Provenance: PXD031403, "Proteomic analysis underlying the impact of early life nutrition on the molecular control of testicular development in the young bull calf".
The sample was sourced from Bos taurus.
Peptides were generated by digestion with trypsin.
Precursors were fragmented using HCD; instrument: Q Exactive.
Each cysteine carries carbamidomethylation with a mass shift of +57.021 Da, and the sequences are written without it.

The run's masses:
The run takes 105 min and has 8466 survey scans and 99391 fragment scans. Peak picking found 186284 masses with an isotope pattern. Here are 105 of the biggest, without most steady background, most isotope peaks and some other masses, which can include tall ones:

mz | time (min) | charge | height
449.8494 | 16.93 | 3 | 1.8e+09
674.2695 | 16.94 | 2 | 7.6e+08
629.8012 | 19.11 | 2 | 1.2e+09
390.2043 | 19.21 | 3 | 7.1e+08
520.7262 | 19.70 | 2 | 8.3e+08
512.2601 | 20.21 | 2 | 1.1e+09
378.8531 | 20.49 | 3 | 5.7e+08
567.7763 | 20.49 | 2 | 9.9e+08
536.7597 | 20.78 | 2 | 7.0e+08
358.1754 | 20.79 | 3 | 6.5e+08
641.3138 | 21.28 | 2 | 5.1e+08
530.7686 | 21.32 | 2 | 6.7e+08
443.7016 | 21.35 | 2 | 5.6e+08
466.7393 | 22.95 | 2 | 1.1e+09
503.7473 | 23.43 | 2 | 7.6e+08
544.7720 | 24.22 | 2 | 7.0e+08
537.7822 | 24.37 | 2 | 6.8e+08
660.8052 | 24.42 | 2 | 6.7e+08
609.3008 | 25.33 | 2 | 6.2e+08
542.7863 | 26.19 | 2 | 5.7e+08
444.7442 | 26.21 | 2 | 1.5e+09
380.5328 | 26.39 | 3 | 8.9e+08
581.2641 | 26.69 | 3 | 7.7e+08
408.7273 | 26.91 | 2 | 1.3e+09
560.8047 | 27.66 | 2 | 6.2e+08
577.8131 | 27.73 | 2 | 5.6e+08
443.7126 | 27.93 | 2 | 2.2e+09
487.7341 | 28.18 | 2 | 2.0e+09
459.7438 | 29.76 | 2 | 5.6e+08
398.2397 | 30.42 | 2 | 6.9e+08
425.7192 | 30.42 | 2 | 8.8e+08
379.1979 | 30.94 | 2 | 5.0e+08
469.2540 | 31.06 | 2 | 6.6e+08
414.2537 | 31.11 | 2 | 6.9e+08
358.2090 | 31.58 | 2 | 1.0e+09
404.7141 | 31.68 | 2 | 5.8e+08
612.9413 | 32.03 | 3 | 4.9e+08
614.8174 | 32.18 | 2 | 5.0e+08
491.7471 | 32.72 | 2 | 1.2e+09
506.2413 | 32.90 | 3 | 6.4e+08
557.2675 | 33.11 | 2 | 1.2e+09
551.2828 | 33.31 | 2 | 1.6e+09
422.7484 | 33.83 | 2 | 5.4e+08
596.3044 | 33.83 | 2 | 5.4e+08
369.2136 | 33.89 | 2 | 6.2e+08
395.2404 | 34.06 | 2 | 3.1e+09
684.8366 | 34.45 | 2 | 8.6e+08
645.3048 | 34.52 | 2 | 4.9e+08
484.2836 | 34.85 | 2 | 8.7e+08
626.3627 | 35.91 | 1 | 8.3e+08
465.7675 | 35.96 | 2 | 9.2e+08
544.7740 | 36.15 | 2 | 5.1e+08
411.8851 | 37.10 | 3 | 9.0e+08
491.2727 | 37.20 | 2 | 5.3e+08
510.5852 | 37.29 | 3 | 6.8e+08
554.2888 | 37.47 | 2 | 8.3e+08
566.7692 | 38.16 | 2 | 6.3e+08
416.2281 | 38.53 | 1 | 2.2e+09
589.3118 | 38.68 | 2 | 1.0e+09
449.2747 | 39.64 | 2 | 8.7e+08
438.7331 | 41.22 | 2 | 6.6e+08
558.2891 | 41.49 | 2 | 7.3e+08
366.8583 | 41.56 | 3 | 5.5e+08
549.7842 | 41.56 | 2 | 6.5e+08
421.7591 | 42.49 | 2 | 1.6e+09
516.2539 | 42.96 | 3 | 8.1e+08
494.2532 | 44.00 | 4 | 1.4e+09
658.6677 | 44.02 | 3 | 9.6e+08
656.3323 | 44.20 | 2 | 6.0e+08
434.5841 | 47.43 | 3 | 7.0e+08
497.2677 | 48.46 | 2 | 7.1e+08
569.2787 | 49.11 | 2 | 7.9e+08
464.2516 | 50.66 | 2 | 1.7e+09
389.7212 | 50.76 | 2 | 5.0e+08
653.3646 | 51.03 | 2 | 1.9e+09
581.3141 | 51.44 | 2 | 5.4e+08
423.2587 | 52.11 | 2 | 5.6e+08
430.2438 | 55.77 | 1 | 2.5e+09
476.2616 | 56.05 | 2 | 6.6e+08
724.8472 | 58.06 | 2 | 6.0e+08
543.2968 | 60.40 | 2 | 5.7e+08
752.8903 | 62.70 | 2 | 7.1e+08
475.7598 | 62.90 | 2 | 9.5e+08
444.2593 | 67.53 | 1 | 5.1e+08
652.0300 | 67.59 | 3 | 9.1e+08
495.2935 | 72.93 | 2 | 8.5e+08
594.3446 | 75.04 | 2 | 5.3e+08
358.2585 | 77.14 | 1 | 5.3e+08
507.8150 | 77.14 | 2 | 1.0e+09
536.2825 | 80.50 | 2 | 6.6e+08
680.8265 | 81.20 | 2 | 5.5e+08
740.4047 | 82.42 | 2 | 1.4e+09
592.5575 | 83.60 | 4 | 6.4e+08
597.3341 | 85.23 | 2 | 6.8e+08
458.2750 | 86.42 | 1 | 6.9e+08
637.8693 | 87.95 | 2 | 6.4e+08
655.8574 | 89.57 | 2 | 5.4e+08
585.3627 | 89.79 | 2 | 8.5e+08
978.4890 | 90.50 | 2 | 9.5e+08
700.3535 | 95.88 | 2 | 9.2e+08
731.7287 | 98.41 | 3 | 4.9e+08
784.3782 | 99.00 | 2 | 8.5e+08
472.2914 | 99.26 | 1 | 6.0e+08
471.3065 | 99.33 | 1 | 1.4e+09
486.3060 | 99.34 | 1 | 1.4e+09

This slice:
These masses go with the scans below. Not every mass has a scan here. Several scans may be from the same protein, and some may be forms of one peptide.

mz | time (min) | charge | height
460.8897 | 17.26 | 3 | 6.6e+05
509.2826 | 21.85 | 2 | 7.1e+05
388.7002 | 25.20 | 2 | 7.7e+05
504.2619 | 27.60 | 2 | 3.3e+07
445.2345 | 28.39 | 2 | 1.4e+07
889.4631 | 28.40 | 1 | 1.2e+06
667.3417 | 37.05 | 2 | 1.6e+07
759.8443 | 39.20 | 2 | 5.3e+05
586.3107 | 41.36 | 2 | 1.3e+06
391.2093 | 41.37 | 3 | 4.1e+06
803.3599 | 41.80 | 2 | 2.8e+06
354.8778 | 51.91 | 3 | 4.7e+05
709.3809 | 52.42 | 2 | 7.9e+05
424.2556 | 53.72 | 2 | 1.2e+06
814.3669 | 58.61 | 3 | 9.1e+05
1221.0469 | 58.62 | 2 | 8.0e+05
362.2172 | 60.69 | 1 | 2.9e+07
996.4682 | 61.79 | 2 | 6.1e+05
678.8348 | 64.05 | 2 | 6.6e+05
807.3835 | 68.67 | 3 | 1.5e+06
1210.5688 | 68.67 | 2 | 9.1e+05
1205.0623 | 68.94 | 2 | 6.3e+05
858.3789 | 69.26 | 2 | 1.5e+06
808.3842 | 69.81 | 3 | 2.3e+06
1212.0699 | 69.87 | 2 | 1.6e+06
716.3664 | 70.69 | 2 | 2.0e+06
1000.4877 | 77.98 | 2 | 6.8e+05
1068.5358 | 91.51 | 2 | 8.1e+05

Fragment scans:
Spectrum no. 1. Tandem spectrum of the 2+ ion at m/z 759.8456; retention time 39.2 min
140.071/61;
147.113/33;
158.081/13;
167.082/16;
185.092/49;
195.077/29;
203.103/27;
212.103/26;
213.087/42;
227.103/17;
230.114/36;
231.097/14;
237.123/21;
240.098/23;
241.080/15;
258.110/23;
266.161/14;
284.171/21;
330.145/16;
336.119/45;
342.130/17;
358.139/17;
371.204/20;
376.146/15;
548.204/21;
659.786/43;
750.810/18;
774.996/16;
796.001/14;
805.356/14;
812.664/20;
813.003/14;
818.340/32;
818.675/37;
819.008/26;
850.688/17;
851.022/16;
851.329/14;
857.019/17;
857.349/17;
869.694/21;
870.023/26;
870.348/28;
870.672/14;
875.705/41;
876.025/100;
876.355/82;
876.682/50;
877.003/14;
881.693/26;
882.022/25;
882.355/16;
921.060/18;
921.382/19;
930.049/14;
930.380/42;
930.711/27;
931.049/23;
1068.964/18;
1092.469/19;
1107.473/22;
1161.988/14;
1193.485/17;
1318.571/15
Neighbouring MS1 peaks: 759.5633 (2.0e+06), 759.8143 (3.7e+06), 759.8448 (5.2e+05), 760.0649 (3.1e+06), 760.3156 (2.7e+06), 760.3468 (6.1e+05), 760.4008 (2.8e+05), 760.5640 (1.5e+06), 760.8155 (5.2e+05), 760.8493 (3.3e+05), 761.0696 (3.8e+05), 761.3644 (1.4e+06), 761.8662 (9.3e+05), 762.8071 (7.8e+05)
Top candidate: VTPEDTATYYCAK
Match confidence: low, 40%
Not ruled out: none found
Ion assignments:
147.113	y1
659.786	y11^2+
805.356	y6
1092.469	y9
1318.571	y11

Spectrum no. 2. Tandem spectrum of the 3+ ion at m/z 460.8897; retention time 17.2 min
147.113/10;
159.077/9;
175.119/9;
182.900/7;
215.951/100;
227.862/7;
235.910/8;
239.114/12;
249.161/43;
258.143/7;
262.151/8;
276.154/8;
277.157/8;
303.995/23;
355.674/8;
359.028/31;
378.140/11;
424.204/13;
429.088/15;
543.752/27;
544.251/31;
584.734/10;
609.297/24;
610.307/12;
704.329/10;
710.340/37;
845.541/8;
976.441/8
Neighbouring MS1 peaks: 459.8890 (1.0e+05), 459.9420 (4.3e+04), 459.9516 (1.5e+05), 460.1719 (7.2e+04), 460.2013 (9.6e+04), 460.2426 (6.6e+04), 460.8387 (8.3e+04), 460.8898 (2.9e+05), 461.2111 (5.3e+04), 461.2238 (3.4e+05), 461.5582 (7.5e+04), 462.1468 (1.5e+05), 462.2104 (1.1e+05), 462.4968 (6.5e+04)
Top candidate: YLQEHPEAHEK
Match confidence: very high, 99%
Not ruled out: none found
Ion assignments:
147.113	y1
249.161	a2
258.143	y2-H2O
276.154	y2
277.157	b2
355.674	y6^2+
424.204	y7^2+
543.752	y9-H2O^2+
544.251	b9-H2O^2+
609.297	y10^2+
710.340	y6
976.441	y8

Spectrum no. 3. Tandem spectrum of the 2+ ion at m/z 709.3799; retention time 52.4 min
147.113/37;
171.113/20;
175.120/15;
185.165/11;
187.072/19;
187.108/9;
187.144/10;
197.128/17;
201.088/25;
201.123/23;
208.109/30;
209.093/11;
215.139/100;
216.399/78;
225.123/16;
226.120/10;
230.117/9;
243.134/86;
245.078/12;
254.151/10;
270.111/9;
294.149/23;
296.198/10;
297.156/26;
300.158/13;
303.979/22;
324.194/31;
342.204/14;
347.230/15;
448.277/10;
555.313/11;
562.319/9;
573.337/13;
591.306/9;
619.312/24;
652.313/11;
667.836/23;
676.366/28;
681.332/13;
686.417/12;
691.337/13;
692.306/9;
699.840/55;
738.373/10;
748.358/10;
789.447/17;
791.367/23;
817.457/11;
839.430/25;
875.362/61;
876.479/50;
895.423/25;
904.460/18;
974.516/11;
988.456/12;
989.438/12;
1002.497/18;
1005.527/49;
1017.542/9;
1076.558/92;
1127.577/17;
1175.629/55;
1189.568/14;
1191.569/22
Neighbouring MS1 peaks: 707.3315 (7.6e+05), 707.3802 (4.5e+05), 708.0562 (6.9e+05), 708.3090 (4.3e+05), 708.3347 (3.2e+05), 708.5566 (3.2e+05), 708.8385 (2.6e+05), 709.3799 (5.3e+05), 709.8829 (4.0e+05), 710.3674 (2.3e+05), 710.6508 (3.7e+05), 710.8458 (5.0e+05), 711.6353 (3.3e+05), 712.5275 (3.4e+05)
Top candidate: EIVAESLNNTSIK
Match confidence: very high, 99%
Not ruled out: none found
Ion assignments:
147.113	y1
171.113	internal-VA
201.088	internal-AE
201.123	internal-SL
215.139	a2
225.123	b2-H2O
243.134	b2
300.158	internal-VAE
324.194	b3-H2O
342.204	b3
347.230	y3
448.277	y4
562.319	y5
676.366	y6
789.447	y7
876.479	y8
1005.527	y9
1076.558	y10
1175.629	y11

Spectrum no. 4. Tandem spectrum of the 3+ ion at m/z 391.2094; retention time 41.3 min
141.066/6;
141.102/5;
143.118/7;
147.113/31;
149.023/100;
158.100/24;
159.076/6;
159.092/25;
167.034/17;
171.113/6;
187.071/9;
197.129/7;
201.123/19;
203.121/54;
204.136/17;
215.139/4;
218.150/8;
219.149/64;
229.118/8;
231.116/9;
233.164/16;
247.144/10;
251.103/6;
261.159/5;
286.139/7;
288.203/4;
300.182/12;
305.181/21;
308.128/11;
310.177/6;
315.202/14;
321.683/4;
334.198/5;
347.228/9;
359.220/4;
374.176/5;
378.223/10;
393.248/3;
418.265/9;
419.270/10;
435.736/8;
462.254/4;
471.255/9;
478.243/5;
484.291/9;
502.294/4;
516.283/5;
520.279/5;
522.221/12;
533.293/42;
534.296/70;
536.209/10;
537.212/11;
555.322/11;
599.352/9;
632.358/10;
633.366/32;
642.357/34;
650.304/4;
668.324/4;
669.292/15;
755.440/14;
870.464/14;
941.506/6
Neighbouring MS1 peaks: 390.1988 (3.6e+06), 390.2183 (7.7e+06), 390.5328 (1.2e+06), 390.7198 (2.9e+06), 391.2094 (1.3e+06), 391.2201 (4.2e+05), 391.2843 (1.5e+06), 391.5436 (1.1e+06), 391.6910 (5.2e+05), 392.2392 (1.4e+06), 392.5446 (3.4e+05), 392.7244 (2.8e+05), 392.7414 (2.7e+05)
Top candidate: MVADLSAHSLK
Match confidence: very high, 99%
Not ruled out: none found
Ion assignments:
147.113	y1
203.121	a2
231.116	b2
286.139	internal-VAD
321.683	y6^2+
347.228	y3
378.223	y7^2+
435.736	y8^2+
462.254	y9-H2O^2+
471.255	y9^2+
484.291	y4
555.322	y5
642.357	y6
755.440	y7
870.464	y8
941.506	y9

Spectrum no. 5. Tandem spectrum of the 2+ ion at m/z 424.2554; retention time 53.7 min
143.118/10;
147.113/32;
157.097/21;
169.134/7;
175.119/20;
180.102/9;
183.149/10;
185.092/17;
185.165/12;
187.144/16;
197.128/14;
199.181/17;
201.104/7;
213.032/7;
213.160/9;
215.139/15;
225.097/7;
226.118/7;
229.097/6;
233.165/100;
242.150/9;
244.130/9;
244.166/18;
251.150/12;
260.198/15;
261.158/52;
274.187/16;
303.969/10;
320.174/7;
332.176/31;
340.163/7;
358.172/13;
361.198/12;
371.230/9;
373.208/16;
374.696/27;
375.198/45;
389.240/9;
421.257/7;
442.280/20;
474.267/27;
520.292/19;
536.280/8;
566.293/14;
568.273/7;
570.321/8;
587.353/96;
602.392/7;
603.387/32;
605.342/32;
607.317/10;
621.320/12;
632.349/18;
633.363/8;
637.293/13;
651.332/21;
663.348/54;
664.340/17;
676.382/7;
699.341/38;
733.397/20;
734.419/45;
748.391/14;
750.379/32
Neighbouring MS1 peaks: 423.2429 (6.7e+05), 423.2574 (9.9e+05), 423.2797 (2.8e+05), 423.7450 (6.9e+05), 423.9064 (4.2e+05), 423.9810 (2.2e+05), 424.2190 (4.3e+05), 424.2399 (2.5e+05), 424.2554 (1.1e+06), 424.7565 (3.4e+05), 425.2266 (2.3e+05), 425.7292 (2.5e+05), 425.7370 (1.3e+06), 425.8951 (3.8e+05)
Top candidate: LFLVNNK
Match confidence: high, 90%
Not ruled out: none found
Ion assignments:
147.113	y1
233.165	a2
244.130	y2-NH3
261.158	b2
358.172	y3-NH3
375.198	y3
474.267	y4
587.353	b5
734.419	y6

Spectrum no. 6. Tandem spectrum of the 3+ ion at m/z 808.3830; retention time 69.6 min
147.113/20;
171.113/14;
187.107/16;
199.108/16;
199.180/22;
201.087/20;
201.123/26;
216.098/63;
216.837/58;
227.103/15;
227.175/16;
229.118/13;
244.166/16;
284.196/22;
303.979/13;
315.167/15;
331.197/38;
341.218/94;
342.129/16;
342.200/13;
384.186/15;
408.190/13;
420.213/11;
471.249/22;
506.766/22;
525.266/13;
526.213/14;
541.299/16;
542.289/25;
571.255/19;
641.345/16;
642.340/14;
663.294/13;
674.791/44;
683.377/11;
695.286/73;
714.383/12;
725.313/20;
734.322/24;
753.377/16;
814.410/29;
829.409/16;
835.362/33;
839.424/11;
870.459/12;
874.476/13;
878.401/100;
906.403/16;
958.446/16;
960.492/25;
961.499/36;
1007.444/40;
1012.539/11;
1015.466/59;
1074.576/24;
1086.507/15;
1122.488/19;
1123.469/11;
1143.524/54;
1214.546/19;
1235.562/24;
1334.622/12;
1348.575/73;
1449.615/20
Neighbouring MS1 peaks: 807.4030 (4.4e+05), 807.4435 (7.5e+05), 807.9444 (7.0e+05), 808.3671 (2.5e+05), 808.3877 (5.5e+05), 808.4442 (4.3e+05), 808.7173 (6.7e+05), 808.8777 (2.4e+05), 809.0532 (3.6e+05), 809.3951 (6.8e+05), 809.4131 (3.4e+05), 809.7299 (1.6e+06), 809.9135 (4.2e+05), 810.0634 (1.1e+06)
Top candidate: SQVSLSVSSVTPEDTATYYCTK
Match confidence: very high, 99%
Not ruled out: none found
Ion assignments:
147.113	y1
216.098	b2
315.167	b3
342.129	internal-PED
384.186	b4-H2O
408.190	y3
571.255	y4
674.791	y11^2+
683.377	b7-H2O
725.313	y12^2+
734.322	y5
835.362	y6
906.403	y7
1007.444	y8
1122.488	y9
1348.575	y11
1449.615	y12

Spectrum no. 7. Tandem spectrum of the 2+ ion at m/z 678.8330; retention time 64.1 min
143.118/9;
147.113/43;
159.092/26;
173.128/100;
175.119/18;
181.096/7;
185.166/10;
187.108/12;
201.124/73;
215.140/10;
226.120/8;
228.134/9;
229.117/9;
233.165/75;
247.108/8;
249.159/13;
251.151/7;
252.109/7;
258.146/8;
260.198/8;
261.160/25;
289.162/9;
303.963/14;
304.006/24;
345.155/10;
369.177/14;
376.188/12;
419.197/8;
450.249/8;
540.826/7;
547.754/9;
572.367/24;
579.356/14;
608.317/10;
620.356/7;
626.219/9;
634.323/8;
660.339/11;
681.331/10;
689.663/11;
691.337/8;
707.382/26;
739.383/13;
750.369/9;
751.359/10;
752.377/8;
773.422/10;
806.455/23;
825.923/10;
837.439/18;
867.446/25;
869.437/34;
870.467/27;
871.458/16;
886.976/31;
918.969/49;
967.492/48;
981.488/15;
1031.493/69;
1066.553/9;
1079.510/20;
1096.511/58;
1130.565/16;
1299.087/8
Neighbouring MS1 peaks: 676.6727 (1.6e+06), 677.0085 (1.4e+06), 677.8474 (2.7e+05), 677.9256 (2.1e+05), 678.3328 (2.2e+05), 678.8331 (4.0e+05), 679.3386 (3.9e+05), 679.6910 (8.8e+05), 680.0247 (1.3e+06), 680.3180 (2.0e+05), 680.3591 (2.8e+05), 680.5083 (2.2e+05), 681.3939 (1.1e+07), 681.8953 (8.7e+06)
Top candidate: FLDNGACGYVLK
Match confidence: very high, 99%
Not ruled out: none found
Ion assignments:
147.113	y1
233.165	a2
260.198	y2
261.160	b2
376.188	b3
579.356	y5
739.383	y6
867.446	y8
981.488	y9
1096.511	y10

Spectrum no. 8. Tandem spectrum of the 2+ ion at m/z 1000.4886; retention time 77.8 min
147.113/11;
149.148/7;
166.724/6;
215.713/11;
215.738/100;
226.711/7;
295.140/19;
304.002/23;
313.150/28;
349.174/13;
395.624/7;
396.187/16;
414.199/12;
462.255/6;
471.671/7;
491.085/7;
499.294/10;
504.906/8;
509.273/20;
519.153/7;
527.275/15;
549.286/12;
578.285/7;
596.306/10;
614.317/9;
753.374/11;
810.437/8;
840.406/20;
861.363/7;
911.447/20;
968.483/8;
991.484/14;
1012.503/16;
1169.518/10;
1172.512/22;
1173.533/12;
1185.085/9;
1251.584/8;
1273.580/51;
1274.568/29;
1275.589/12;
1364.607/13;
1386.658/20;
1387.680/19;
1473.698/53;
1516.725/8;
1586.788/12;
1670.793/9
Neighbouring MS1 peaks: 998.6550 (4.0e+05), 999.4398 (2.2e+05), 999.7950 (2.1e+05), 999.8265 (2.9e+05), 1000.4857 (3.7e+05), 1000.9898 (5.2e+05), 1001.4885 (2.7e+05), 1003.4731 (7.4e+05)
Top candidate: PSQTLSLTCTASGFSLSDK
Match confidence: very high, 99%
Not ruled out: none found
Ion assignments:
147.113	y1
295.140	b3-H2O
313.150	b3
349.174	y3
396.187	b4-H2O
414.199	b4
462.255	y4
509.273	b5-H2O
527.275	b5
549.286	y5
596.306	b6-H2O
614.317	b6
753.374	y7
810.437	b8-H2O
840.406	y8
911.447	y9
991.484	precursor-H2O^2+
1012.503	y10
1172.512	y11
1273.580	y12
1386.658	y13
1473.698	y14
1586.788	y15
1670.793	y16-NH3

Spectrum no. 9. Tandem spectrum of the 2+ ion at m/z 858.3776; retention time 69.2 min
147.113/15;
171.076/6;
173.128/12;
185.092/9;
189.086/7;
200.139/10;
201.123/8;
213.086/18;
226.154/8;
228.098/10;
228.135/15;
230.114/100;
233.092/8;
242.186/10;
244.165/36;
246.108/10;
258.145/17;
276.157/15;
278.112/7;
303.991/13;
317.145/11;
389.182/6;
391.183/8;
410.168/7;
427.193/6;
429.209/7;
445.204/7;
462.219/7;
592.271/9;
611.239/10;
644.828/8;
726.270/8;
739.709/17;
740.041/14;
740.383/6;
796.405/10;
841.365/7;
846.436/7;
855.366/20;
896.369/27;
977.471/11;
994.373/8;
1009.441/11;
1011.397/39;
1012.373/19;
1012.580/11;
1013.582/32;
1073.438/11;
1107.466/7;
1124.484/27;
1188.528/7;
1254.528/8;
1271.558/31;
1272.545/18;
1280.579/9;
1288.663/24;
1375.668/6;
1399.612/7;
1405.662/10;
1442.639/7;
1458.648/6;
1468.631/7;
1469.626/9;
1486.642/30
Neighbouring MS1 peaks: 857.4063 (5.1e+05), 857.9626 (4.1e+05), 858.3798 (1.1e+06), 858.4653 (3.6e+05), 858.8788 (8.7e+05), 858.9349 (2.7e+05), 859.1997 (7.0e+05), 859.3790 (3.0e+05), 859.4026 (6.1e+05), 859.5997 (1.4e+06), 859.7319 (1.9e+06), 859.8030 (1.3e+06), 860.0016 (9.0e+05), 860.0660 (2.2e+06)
Top candidate: not identified

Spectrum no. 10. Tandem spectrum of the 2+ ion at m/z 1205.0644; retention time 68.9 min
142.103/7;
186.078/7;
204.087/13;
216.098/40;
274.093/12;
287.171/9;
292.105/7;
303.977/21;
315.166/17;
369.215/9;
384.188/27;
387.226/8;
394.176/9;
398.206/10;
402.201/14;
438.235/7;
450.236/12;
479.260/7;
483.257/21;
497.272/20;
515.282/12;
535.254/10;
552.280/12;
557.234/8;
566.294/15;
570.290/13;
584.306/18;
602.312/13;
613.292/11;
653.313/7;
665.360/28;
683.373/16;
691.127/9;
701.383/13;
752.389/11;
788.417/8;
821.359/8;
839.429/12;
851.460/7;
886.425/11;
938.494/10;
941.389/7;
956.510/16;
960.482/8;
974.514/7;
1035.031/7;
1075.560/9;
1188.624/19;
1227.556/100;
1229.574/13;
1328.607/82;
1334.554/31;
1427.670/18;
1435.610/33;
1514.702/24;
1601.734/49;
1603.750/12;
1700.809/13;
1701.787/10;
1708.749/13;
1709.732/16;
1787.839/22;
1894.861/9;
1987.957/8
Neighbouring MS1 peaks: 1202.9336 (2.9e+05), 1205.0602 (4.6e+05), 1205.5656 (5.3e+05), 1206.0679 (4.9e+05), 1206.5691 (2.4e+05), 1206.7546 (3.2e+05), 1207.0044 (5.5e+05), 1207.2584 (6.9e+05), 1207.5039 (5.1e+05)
Top candidate: no reliable match

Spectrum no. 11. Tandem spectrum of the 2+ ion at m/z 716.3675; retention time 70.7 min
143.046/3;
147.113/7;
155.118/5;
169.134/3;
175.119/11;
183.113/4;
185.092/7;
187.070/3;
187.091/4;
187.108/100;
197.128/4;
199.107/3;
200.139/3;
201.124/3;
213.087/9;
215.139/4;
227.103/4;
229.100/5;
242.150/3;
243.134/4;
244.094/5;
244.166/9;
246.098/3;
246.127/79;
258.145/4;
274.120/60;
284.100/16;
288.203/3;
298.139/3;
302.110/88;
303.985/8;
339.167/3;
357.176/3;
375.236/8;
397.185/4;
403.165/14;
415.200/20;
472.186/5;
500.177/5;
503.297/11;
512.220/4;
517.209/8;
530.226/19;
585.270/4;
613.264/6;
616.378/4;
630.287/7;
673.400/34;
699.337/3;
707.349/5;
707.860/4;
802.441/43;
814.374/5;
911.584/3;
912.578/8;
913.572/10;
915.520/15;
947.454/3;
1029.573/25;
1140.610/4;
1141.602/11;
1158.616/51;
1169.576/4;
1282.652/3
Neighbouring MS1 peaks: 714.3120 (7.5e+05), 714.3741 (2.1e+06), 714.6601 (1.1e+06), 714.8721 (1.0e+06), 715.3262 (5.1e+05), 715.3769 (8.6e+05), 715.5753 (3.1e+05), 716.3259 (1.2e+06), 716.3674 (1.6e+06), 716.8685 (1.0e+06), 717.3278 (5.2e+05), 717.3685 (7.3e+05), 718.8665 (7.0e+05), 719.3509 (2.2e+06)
Top candidate: CIENLEGLQSLR
Match confidence: very high, 99%
Not ruled out: none found
Ion assignments:
175.119	y1
183.113	internal-SL-H2O
187.070	internal-EG
201.124	internal-SL
215.139	internal-IE-CO
242.150	internal-LQ
243.134	internal-IE
244.094	internal-EN
246.127	a2
274.120	b2
288.203	y2
339.167	internal-IEN-H2O
357.176	internal-IEN
375.236	y3
403.165	b3
500.177	b4-NH3
503.297	y4
517.209	b4
613.264	b5-NH3
616.378	y5
630.287	b5
673.400	y6
707.860	precursor-NH3^2+
802.441	y7
915.520	y8
1029.573	y9
1140.610	y10-H2O
1141.602	y10-NH3
1158.616	y10

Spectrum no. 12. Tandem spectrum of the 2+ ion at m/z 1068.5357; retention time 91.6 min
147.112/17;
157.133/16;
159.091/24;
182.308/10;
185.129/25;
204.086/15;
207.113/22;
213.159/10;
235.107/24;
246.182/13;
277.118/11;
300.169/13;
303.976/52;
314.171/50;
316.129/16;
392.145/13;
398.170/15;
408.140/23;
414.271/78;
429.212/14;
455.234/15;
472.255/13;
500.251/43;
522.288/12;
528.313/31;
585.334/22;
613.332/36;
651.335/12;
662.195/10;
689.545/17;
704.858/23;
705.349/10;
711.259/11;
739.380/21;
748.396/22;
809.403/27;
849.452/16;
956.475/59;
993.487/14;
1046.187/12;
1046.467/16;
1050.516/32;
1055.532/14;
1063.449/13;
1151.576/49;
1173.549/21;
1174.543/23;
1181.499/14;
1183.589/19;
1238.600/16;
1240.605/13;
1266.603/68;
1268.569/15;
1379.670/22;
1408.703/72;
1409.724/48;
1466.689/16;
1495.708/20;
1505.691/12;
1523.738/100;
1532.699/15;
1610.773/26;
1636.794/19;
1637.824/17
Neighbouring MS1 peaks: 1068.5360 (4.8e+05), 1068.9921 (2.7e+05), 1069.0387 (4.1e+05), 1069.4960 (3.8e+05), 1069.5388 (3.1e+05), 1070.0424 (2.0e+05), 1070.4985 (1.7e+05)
Top candidate: ALEWLGSIDTGGSTGYNPGLK
Match confidence: very high, 99%
Not ruled out: none found
Ion assignments:
147.112	y1
157.133	a2
159.091	W immonium
185.129	b2
300.169	internal-WL
314.171	b3
316.129	internal-EW
414.271	y4
429.212	internal-LEW
472.255	a4
500.251	b4
528.313	y5
585.334	a5
613.332	b5
739.380	b7-H2O
748.396	y7
849.452	y8
993.487	y10
1050.516	y11
1151.576	y12
1266.603	y13
1379.670	y14
1466.689	y15
1523.738	y16
1636.794	y17
Another precursor seems to contribute: AYYEDSPQQVFSAEFEVK, charge 2, m/z 1068.99; its peaks: b2 235.107, y2 246.182, b3 398.170, y4 522.288, y5 651.335, y7 809.403, y8 956.475, y9 1055.532, y10 1183.589, y12 1408.703, y14 1610.773

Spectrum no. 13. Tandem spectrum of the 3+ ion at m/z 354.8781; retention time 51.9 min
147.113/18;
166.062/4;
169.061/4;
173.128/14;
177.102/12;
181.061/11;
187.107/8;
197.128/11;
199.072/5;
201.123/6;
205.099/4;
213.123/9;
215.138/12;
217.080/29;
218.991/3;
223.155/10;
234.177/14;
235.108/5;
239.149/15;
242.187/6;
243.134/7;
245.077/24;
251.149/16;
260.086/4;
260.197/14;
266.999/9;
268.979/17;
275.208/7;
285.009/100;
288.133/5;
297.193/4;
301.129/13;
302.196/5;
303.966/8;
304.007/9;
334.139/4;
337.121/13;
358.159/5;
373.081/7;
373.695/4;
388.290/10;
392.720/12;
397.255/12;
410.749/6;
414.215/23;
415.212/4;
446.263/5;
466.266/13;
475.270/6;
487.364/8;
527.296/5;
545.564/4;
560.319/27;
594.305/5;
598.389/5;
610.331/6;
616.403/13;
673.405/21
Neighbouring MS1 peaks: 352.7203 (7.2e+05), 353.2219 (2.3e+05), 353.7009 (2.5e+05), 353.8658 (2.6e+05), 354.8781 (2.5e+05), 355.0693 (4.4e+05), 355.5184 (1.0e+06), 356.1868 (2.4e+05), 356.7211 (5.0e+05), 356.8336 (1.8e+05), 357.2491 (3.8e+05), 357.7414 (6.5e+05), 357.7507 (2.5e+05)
Top candidate: IEGFEVLKK
Match confidence: very high, 99%
Not ruled out: none found
Ion assignments:
147.113	y1
215.138	a2
243.134	b2
275.208	y2
388.290	y3
410.749	y7^2+
466.266	y8-H2O^2+
475.270	y8^2+
487.364	y4
598.389	y5-H2O
616.403	y5

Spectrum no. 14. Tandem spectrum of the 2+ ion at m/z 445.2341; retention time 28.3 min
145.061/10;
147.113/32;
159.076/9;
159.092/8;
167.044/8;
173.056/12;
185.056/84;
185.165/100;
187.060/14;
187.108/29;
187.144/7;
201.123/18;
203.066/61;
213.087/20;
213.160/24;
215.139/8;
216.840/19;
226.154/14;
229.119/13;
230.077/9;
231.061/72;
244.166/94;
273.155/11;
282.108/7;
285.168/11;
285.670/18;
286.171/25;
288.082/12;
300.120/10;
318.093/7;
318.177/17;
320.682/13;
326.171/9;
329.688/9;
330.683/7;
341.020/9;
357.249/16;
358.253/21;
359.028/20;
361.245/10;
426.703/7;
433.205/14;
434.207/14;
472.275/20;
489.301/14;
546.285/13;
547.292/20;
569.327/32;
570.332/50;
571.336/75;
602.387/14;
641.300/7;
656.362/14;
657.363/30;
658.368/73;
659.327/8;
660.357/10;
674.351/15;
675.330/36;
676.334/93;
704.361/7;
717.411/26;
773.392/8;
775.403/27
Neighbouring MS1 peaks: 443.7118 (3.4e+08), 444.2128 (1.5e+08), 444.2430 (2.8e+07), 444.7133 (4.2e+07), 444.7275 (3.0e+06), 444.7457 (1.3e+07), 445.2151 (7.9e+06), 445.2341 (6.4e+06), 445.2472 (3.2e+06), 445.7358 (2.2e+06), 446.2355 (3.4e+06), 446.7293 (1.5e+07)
Top candidate: GDDLQTIK
Match confidence: high, 90%
Not ruled out: none found
Ion assignments:
145.061	a2
147.113	y1
173.056	b2
288.082	b3
361.245	y3
472.275	y4-NH3
489.301	y4
602.387	y5
717.411	y6
Another precursor seems to contribute: DDSPDLPK, charge 2, m/z 443.71; its peaks: b2 231.061, y2 244.166, b3 318.093, y3 357.249, y5 569.327, y6 656.362

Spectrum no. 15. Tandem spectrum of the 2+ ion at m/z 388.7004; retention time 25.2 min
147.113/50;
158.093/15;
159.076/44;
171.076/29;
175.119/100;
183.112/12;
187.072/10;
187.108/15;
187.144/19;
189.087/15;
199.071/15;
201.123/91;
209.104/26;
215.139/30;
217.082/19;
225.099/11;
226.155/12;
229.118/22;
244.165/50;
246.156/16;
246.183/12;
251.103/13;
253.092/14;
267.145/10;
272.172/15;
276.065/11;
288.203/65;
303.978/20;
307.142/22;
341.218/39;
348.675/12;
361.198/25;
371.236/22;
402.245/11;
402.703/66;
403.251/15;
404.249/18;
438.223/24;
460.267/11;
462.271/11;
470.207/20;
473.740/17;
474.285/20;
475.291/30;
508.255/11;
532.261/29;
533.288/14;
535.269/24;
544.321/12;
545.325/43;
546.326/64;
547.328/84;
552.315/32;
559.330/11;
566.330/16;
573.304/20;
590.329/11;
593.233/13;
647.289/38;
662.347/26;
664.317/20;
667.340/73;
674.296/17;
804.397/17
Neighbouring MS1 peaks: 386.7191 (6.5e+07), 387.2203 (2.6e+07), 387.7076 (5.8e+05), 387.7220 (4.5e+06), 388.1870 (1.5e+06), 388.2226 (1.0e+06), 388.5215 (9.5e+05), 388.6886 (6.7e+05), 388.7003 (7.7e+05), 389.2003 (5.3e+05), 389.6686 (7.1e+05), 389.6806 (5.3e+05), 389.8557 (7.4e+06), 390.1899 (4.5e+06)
Top candidate: DAQAFPK
Match confidence: high, 90%
Not ruled out: none found
Ion assignments:
147.113	y1
159.076	a2
187.072	b2
226.155	y2-H2O
244.165	y2
462.271	y4
573.304	y5-NH3
590.329	y5

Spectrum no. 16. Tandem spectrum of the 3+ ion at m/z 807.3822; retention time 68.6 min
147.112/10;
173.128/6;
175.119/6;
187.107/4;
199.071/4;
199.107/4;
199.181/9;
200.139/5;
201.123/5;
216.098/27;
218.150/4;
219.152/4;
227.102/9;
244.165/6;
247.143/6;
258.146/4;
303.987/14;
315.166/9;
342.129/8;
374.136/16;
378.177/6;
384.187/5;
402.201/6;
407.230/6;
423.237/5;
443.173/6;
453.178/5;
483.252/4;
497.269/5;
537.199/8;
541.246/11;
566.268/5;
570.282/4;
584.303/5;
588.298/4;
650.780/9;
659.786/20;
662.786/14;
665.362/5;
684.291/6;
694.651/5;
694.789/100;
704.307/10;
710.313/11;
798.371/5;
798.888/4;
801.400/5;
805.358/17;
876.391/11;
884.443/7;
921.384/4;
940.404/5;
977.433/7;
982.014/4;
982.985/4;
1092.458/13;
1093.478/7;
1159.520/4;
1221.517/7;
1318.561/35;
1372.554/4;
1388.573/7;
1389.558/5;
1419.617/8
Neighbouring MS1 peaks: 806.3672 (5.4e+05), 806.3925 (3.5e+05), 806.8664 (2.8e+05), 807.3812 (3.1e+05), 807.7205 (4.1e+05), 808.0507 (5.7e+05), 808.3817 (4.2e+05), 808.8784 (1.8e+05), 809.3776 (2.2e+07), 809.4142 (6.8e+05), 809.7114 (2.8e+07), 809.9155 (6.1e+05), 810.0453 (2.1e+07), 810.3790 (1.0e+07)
Top candidate: SQVSLSVSNVTPEDTATYYCAK
Match confidence: very high, 99%
Not ruled out: none found
Ion assignments:
147.112	y1
187.107	internal-VS
199.071	b2-NH3
199.107	internal-TP
200.139	y2-H2O
201.123	y2-NH3
216.098	b2
218.150	y2
227.102	internal-PE
315.166	b3
342.129	internal-PED
378.177	y3
384.187	b4-H2O
402.201	b4
497.269	b5-H2O
541.246	y4
584.303	b6-H2O
650.780	y11-H2O^2+
659.786	y11^2+
704.307	y5
710.313	y12^2+
805.358	y6
876.391	y7
884.443	b9-H2O
977.433	y8
1092.458	y9
1221.517	y10
1318.561	y11
1419.617	y12

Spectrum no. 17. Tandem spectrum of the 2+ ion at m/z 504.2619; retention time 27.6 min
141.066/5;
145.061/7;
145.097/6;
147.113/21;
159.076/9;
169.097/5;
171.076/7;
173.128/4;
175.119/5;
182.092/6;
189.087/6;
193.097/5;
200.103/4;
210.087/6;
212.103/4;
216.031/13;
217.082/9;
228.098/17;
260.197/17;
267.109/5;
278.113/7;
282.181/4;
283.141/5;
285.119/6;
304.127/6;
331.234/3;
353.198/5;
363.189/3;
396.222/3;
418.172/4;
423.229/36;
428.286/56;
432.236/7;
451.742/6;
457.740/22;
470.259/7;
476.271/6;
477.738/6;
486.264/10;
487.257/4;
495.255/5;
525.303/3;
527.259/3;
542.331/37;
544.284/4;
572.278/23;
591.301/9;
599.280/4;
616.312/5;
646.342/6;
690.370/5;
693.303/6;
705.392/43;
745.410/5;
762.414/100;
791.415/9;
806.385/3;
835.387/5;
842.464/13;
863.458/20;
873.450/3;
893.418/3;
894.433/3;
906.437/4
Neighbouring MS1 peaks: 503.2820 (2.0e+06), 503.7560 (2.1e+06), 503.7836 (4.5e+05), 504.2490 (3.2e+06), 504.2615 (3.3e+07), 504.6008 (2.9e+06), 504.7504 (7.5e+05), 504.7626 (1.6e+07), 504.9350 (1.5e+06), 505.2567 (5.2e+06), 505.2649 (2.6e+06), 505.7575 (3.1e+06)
Top candidate: GSTGYNPALK
Match confidence: very high, 99%
Not ruled out: none found
Ion assignments:
141.066	internal-TG-H2O
145.061	b2
147.113	y1
159.076	internal-TG
169.097	internal-PA
171.076	internal-ST-H2O
189.087	internal-ST
212.103	internal-NP
228.098	b3-H2O
260.197	y2
278.113	internal-YN
282.181	internal-PAL
283.141	internal-NPA
285.119	b4-H2O
331.234	y3
353.198	y6^2+
396.222	internal-NPAL
423.229	y8-H2O^2+
428.286	y4
432.236	y8^2+
495.255	precursor-H2O^2+
525.303	y5-NH3
542.331	y5
705.392	y6
762.414	y7
863.458	y8

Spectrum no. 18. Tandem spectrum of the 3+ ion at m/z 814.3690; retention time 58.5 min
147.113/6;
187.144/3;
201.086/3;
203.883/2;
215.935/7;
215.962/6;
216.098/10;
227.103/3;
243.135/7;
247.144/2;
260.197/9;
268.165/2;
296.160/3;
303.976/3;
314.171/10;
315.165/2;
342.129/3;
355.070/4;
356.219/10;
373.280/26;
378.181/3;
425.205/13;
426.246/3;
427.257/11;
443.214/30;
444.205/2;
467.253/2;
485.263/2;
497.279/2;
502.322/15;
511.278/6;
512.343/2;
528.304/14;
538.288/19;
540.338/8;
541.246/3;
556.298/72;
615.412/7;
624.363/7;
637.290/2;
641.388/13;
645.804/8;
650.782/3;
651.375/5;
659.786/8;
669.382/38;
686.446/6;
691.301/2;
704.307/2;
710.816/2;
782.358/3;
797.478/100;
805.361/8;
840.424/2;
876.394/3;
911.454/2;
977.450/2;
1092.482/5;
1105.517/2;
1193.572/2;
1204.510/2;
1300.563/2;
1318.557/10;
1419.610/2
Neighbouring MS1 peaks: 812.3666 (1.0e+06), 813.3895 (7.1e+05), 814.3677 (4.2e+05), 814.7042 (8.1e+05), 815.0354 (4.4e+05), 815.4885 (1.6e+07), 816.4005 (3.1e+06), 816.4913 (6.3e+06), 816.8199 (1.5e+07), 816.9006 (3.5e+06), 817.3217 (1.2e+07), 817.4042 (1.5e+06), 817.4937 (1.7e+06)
Top candidate: SQVSLSM[Oxidation]SSVTPEDTATYYCAK
Match confidence: high, 90%
Not ruled out: none found
Ion assignments:
147.113	y1
216.098	b2
315.165	b3
378.181	y3
541.246	y4
650.782	y11-H2O^2+
659.786	y11^2+
704.307	y5
805.361	y6
876.394	y7
977.450	y8
1105.517	b11-H2O
1300.563	y11-H2O
1318.557	y11
1419.610	y12

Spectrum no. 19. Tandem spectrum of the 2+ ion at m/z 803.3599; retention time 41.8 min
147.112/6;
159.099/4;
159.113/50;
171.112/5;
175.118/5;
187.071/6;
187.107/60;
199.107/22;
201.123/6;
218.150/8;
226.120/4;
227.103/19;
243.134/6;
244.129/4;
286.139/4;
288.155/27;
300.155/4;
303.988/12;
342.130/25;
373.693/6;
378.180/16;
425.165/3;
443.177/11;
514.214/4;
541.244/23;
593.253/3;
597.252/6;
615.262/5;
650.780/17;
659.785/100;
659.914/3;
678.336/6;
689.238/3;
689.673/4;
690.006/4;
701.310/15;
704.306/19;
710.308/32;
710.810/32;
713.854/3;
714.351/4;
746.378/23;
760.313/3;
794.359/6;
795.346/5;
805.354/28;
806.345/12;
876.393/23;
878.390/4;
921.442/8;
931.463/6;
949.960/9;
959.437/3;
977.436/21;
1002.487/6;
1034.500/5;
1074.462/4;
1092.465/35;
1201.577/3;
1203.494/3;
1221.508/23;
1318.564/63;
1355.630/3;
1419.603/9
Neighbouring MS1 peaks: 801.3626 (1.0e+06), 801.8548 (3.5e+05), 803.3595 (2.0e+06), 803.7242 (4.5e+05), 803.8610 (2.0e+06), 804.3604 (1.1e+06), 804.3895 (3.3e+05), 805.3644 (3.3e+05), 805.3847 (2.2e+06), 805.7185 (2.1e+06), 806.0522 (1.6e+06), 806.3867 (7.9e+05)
Relative to scan 18, this peptide measures about 835.38 Da lighter. Recurring here: scan 18's y4, y5, y6, y7, y8, y11, y11^2+ and y12.
Top candidate: SVTPEDTATYYCAK
Match confidence: very high, 99%
Not ruled out: none found
Ion assignments:
147.112	y1
159.113	a2
171.112	internal-TP-CO
187.107	b2
199.107	internal-TP
201.123	y2-NH3
218.150	y2
227.103	internal-PE
288.155	b3
342.130	internal-PED
378.180	y3
443.177	internal-TPED
514.214	internal-PEDTA
541.244	y4
615.262	internal-PEDTAT
650.780	y11-H2O^2+
659.785	y11^2+
704.306	y5
710.308	y12^2+
710.810	y12^2+ 13C
794.359	precursor-H2O^2+
805.354	y6
876.393	y7
959.437	y8-H2O
977.436	y8
1074.462	y9-H2O
1092.465	y9
1203.494	y10-H2O
1221.508	y10
1318.564	y11
1419.603	y12

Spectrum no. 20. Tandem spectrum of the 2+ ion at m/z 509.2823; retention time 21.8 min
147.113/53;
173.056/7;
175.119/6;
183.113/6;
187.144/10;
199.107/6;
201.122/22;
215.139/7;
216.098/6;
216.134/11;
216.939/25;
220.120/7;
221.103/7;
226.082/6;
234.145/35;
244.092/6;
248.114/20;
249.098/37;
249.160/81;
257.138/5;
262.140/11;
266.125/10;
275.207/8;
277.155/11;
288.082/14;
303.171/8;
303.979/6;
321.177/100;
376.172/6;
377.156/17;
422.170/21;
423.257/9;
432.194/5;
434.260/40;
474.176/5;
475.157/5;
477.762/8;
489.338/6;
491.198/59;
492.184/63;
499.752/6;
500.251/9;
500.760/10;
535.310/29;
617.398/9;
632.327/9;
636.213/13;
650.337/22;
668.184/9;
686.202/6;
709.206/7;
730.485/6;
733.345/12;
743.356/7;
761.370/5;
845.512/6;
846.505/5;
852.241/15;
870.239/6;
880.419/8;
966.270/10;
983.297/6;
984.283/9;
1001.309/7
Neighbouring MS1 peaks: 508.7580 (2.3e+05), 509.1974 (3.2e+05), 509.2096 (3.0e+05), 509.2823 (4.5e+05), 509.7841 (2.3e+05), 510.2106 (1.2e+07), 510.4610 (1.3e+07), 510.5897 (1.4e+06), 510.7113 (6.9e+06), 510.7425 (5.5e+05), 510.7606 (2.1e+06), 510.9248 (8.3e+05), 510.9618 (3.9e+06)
Relative to scan 14, this peptide measures about 128.10 Da heavier. Recurring here: scan 14's b2, b3 and y1. Moved by the same mass: that scan's y3 to 489.338 (y4 here), y4 to 617.398 (y5 here), y5 to 730.485 (y6 here), y6 to 845.512 (y7 here).
Top candidate: GDDLQTIKK
Match confidence: high, 90%
Not ruled out: none found
Ion assignments:
147.113	y1
173.056	b2
275.207	y2
288.082	b3
423.257	y7^2+
489.338	y4
617.398	y5
730.485	y6
743.356	b7
845.512	y7

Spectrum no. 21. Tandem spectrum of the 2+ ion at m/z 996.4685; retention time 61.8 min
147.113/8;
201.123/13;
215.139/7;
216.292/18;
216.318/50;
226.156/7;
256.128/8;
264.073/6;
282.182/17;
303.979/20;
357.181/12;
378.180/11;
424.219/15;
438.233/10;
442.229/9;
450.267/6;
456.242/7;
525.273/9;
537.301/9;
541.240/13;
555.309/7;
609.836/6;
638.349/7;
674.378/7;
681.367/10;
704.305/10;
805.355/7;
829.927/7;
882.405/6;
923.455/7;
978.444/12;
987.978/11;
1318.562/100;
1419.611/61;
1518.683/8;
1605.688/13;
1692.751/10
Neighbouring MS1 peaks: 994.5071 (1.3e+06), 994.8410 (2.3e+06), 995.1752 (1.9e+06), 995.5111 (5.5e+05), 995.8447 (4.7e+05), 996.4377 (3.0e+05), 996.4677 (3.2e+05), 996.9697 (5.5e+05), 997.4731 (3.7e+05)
Compared with scan 19, the neutral mass is about 386.22 Da heavier. Recurring here: that scan's y1, y3, y4, y5, y6, y11 and y12. Shifted by that mass: that scan's b3 to 674.378 (b7 here).
Top candidate: LSVSSVTPEDTATYYCAK
Match confidence: very high, 99%
Not ruled out: none found
Ion assignments:
147.113	y1
201.123	b2
282.182	b3-H2O
378.180	y3
456.242	b5-H2O
541.240	y4
555.309	b6-H2O
674.378	b7
704.305	y5
805.355	y6
1318.562	y11
1419.611	y12
1518.683	y13
1692.751	y15

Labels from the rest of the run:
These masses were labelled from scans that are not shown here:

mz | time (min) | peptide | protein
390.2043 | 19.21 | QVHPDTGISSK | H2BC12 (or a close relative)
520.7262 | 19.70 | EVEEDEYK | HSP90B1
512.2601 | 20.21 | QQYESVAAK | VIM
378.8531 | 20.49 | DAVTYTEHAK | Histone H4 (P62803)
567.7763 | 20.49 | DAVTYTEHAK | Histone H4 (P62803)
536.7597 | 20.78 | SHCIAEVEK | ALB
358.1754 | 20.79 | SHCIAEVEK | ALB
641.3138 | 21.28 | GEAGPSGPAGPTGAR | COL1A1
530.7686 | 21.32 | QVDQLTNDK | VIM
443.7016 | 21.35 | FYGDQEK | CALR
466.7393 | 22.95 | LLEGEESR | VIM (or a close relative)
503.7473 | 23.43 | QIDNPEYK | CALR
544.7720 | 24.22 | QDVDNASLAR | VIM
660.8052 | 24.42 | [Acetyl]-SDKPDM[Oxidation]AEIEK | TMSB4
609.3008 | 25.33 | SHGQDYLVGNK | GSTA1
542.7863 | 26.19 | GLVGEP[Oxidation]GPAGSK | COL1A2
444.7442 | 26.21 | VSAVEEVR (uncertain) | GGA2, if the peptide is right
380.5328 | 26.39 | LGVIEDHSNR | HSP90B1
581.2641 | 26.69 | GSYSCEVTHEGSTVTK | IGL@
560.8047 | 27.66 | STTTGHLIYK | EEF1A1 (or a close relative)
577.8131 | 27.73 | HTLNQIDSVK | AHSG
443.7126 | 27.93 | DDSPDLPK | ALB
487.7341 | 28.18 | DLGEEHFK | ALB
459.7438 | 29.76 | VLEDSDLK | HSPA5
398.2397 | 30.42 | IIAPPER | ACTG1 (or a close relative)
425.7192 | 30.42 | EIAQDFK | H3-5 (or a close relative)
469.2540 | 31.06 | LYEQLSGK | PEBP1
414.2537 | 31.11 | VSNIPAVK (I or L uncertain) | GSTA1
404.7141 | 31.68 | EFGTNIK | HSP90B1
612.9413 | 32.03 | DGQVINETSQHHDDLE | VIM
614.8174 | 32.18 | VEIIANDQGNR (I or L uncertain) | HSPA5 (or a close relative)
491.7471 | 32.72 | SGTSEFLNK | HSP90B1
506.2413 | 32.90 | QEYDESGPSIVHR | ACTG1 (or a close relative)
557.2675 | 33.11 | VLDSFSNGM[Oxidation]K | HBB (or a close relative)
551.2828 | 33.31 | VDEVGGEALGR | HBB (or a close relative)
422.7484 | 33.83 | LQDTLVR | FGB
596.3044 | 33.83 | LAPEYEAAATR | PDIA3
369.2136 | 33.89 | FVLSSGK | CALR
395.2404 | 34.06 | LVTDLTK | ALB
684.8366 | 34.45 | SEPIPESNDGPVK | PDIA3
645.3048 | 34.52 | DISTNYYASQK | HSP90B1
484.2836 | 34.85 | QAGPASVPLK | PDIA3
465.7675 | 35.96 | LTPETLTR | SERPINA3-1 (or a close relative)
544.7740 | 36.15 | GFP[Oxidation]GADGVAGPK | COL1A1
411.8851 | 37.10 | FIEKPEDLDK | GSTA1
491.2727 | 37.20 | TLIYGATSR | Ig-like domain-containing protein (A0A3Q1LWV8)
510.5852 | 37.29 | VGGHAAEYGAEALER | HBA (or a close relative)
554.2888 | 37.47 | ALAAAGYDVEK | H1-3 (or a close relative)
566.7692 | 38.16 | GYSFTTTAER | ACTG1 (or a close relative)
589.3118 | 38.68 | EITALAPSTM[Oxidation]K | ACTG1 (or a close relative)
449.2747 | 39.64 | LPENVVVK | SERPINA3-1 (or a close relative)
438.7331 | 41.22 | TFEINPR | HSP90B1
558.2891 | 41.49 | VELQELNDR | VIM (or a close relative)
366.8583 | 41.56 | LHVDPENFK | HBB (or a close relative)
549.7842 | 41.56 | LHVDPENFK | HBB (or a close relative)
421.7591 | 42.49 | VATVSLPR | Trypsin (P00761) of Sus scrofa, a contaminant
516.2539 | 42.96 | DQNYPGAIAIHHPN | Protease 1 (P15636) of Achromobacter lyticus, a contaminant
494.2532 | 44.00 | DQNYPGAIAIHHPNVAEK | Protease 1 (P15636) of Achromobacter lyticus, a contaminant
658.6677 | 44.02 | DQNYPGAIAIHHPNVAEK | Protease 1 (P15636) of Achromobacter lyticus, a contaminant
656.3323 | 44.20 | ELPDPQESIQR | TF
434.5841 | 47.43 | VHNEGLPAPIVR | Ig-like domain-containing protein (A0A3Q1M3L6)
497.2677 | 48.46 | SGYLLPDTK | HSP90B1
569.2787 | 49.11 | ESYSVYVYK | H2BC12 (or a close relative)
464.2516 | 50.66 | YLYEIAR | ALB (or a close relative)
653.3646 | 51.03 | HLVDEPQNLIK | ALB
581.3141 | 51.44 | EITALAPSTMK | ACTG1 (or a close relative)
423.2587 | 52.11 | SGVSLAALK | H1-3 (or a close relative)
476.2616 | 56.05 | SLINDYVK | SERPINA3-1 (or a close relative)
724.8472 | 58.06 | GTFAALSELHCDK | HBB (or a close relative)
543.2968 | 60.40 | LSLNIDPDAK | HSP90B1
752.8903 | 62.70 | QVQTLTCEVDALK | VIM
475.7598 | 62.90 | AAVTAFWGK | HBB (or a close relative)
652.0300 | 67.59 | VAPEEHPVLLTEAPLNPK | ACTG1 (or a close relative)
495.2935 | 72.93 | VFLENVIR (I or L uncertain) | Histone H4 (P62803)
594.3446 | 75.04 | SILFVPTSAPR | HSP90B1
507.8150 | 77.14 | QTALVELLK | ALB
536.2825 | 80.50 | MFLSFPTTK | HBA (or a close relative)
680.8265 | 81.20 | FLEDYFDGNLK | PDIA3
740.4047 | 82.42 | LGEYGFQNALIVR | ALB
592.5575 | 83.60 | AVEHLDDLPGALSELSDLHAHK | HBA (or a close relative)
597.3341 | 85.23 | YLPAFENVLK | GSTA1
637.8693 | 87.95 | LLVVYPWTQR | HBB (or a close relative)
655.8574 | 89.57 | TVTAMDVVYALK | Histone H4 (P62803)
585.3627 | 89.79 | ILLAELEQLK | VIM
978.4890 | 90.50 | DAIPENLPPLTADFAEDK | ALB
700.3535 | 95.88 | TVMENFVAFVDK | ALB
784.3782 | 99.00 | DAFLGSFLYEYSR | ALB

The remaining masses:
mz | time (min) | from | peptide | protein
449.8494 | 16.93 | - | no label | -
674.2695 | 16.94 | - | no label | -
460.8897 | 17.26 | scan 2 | YLQEHPEAHEK | DOCK1
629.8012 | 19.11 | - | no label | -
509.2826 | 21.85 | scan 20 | GDDLQTIKK | HNRPC
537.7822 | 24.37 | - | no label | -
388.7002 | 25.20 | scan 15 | DAQAFPK | PYROXD2
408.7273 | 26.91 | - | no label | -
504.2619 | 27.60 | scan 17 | GSTGYNPALK | a variant or close relative of Ig-like domain-containing protein (G3N148)
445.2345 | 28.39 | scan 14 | GDDLQTIK | HNRPC
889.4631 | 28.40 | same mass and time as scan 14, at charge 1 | GDDLQTIK | HNRPC
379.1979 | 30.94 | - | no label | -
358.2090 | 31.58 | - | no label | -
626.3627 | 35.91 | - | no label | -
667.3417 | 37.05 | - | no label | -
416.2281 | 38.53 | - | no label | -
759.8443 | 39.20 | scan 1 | VTPEDTATYYCAK (only a guess) | Ig-like domain-containing protein (G3N148), if the peptide is right
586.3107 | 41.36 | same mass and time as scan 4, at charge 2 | MVADLSAHSLK | PPP1R7
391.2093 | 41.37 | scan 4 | MVADLSAHSLK | PPP1R7
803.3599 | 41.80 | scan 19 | SVTPEDTATYYCAK | Ig-like domain-containing protein (G3N148)
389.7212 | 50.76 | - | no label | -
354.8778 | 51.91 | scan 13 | IEGFEVLKK | PPP1R7
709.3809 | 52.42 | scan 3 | EIVAESLNNTSIK | RFC1
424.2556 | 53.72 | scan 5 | LFLVNNK | PPP1R7
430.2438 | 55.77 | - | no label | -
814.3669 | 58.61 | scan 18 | SQVSLSM[Oxidation]SSVTPEDTATYYCAK | a variant or close relative of Ig-like domain-containing protein (G3N148)
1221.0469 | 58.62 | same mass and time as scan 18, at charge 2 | SQVSLSM[Oxidation]SSVTPEDTATYYCAK | a variant or close relative of Ig-like domain-containing protein (G3N148)
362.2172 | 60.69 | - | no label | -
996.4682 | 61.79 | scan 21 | LSVSSVTPEDTATYYCAK | Ig-like domain-containing protein (G3N148)
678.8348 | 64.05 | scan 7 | FLDNGACGYVLK | PLCD1
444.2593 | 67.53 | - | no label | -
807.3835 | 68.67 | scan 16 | SQVSLSVSNVTPEDTATYYCAK | a variant or close relative of Ig-like domain-containing protein (G3N148)
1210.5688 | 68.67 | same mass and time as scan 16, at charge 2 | SQVSLSVSNVTPEDTATYYCAK | a variant or close relative of Ig-like domain-containing protein (G3N148)
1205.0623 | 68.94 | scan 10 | no label | -
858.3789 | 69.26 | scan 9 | no label | -
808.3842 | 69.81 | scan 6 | SQVSLSVSSVTPEDTATYYCTK | a variant or close relative of Ig-like domain-containing protein (G3N148)
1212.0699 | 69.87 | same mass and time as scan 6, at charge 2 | SQVSLSVSSVTPEDTATYYCTK | a variant or close relative of Ig-like domain-containing protein (G3N148)
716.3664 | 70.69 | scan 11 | CIENLEGLQSLR | PPP1R7
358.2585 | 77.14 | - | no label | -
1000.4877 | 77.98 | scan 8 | PSQTLSLTCTASGFSLSDK | a variant or close relative of Ig-like domain-containing protein (G3N148)
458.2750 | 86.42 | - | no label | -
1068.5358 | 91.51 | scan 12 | ALEWLGSIDTGGSTGYNPGLK | a variant or close relative of Ig-like domain-containing protein (G3N148)
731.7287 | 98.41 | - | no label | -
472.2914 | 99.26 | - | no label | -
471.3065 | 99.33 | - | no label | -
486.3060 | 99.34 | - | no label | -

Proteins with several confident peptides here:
- Scans 4, 5, 11 and 13: 4 peptides of Protein phosphatase 1 regulatory subunit 7 (PPP1R7, Q3T0W4). These scans cover residues 39-49, 91-99, 112-123 and 169-175 of its 360 residues.
- Scans 6, 8, 12, 16, 17, 18, 19 and 21: 8 peptides of Ig-like domain-containing protein (G3N148) or of its close relatives. Scan 1 may belong here too.
- Scans 14 and 20: 2 peptides of Heterogeneous nuclear ribonucleoprotein C (C1/C2) (HNRPC, Q3SX47). These scans cover residues 178-186 of its 294 residues.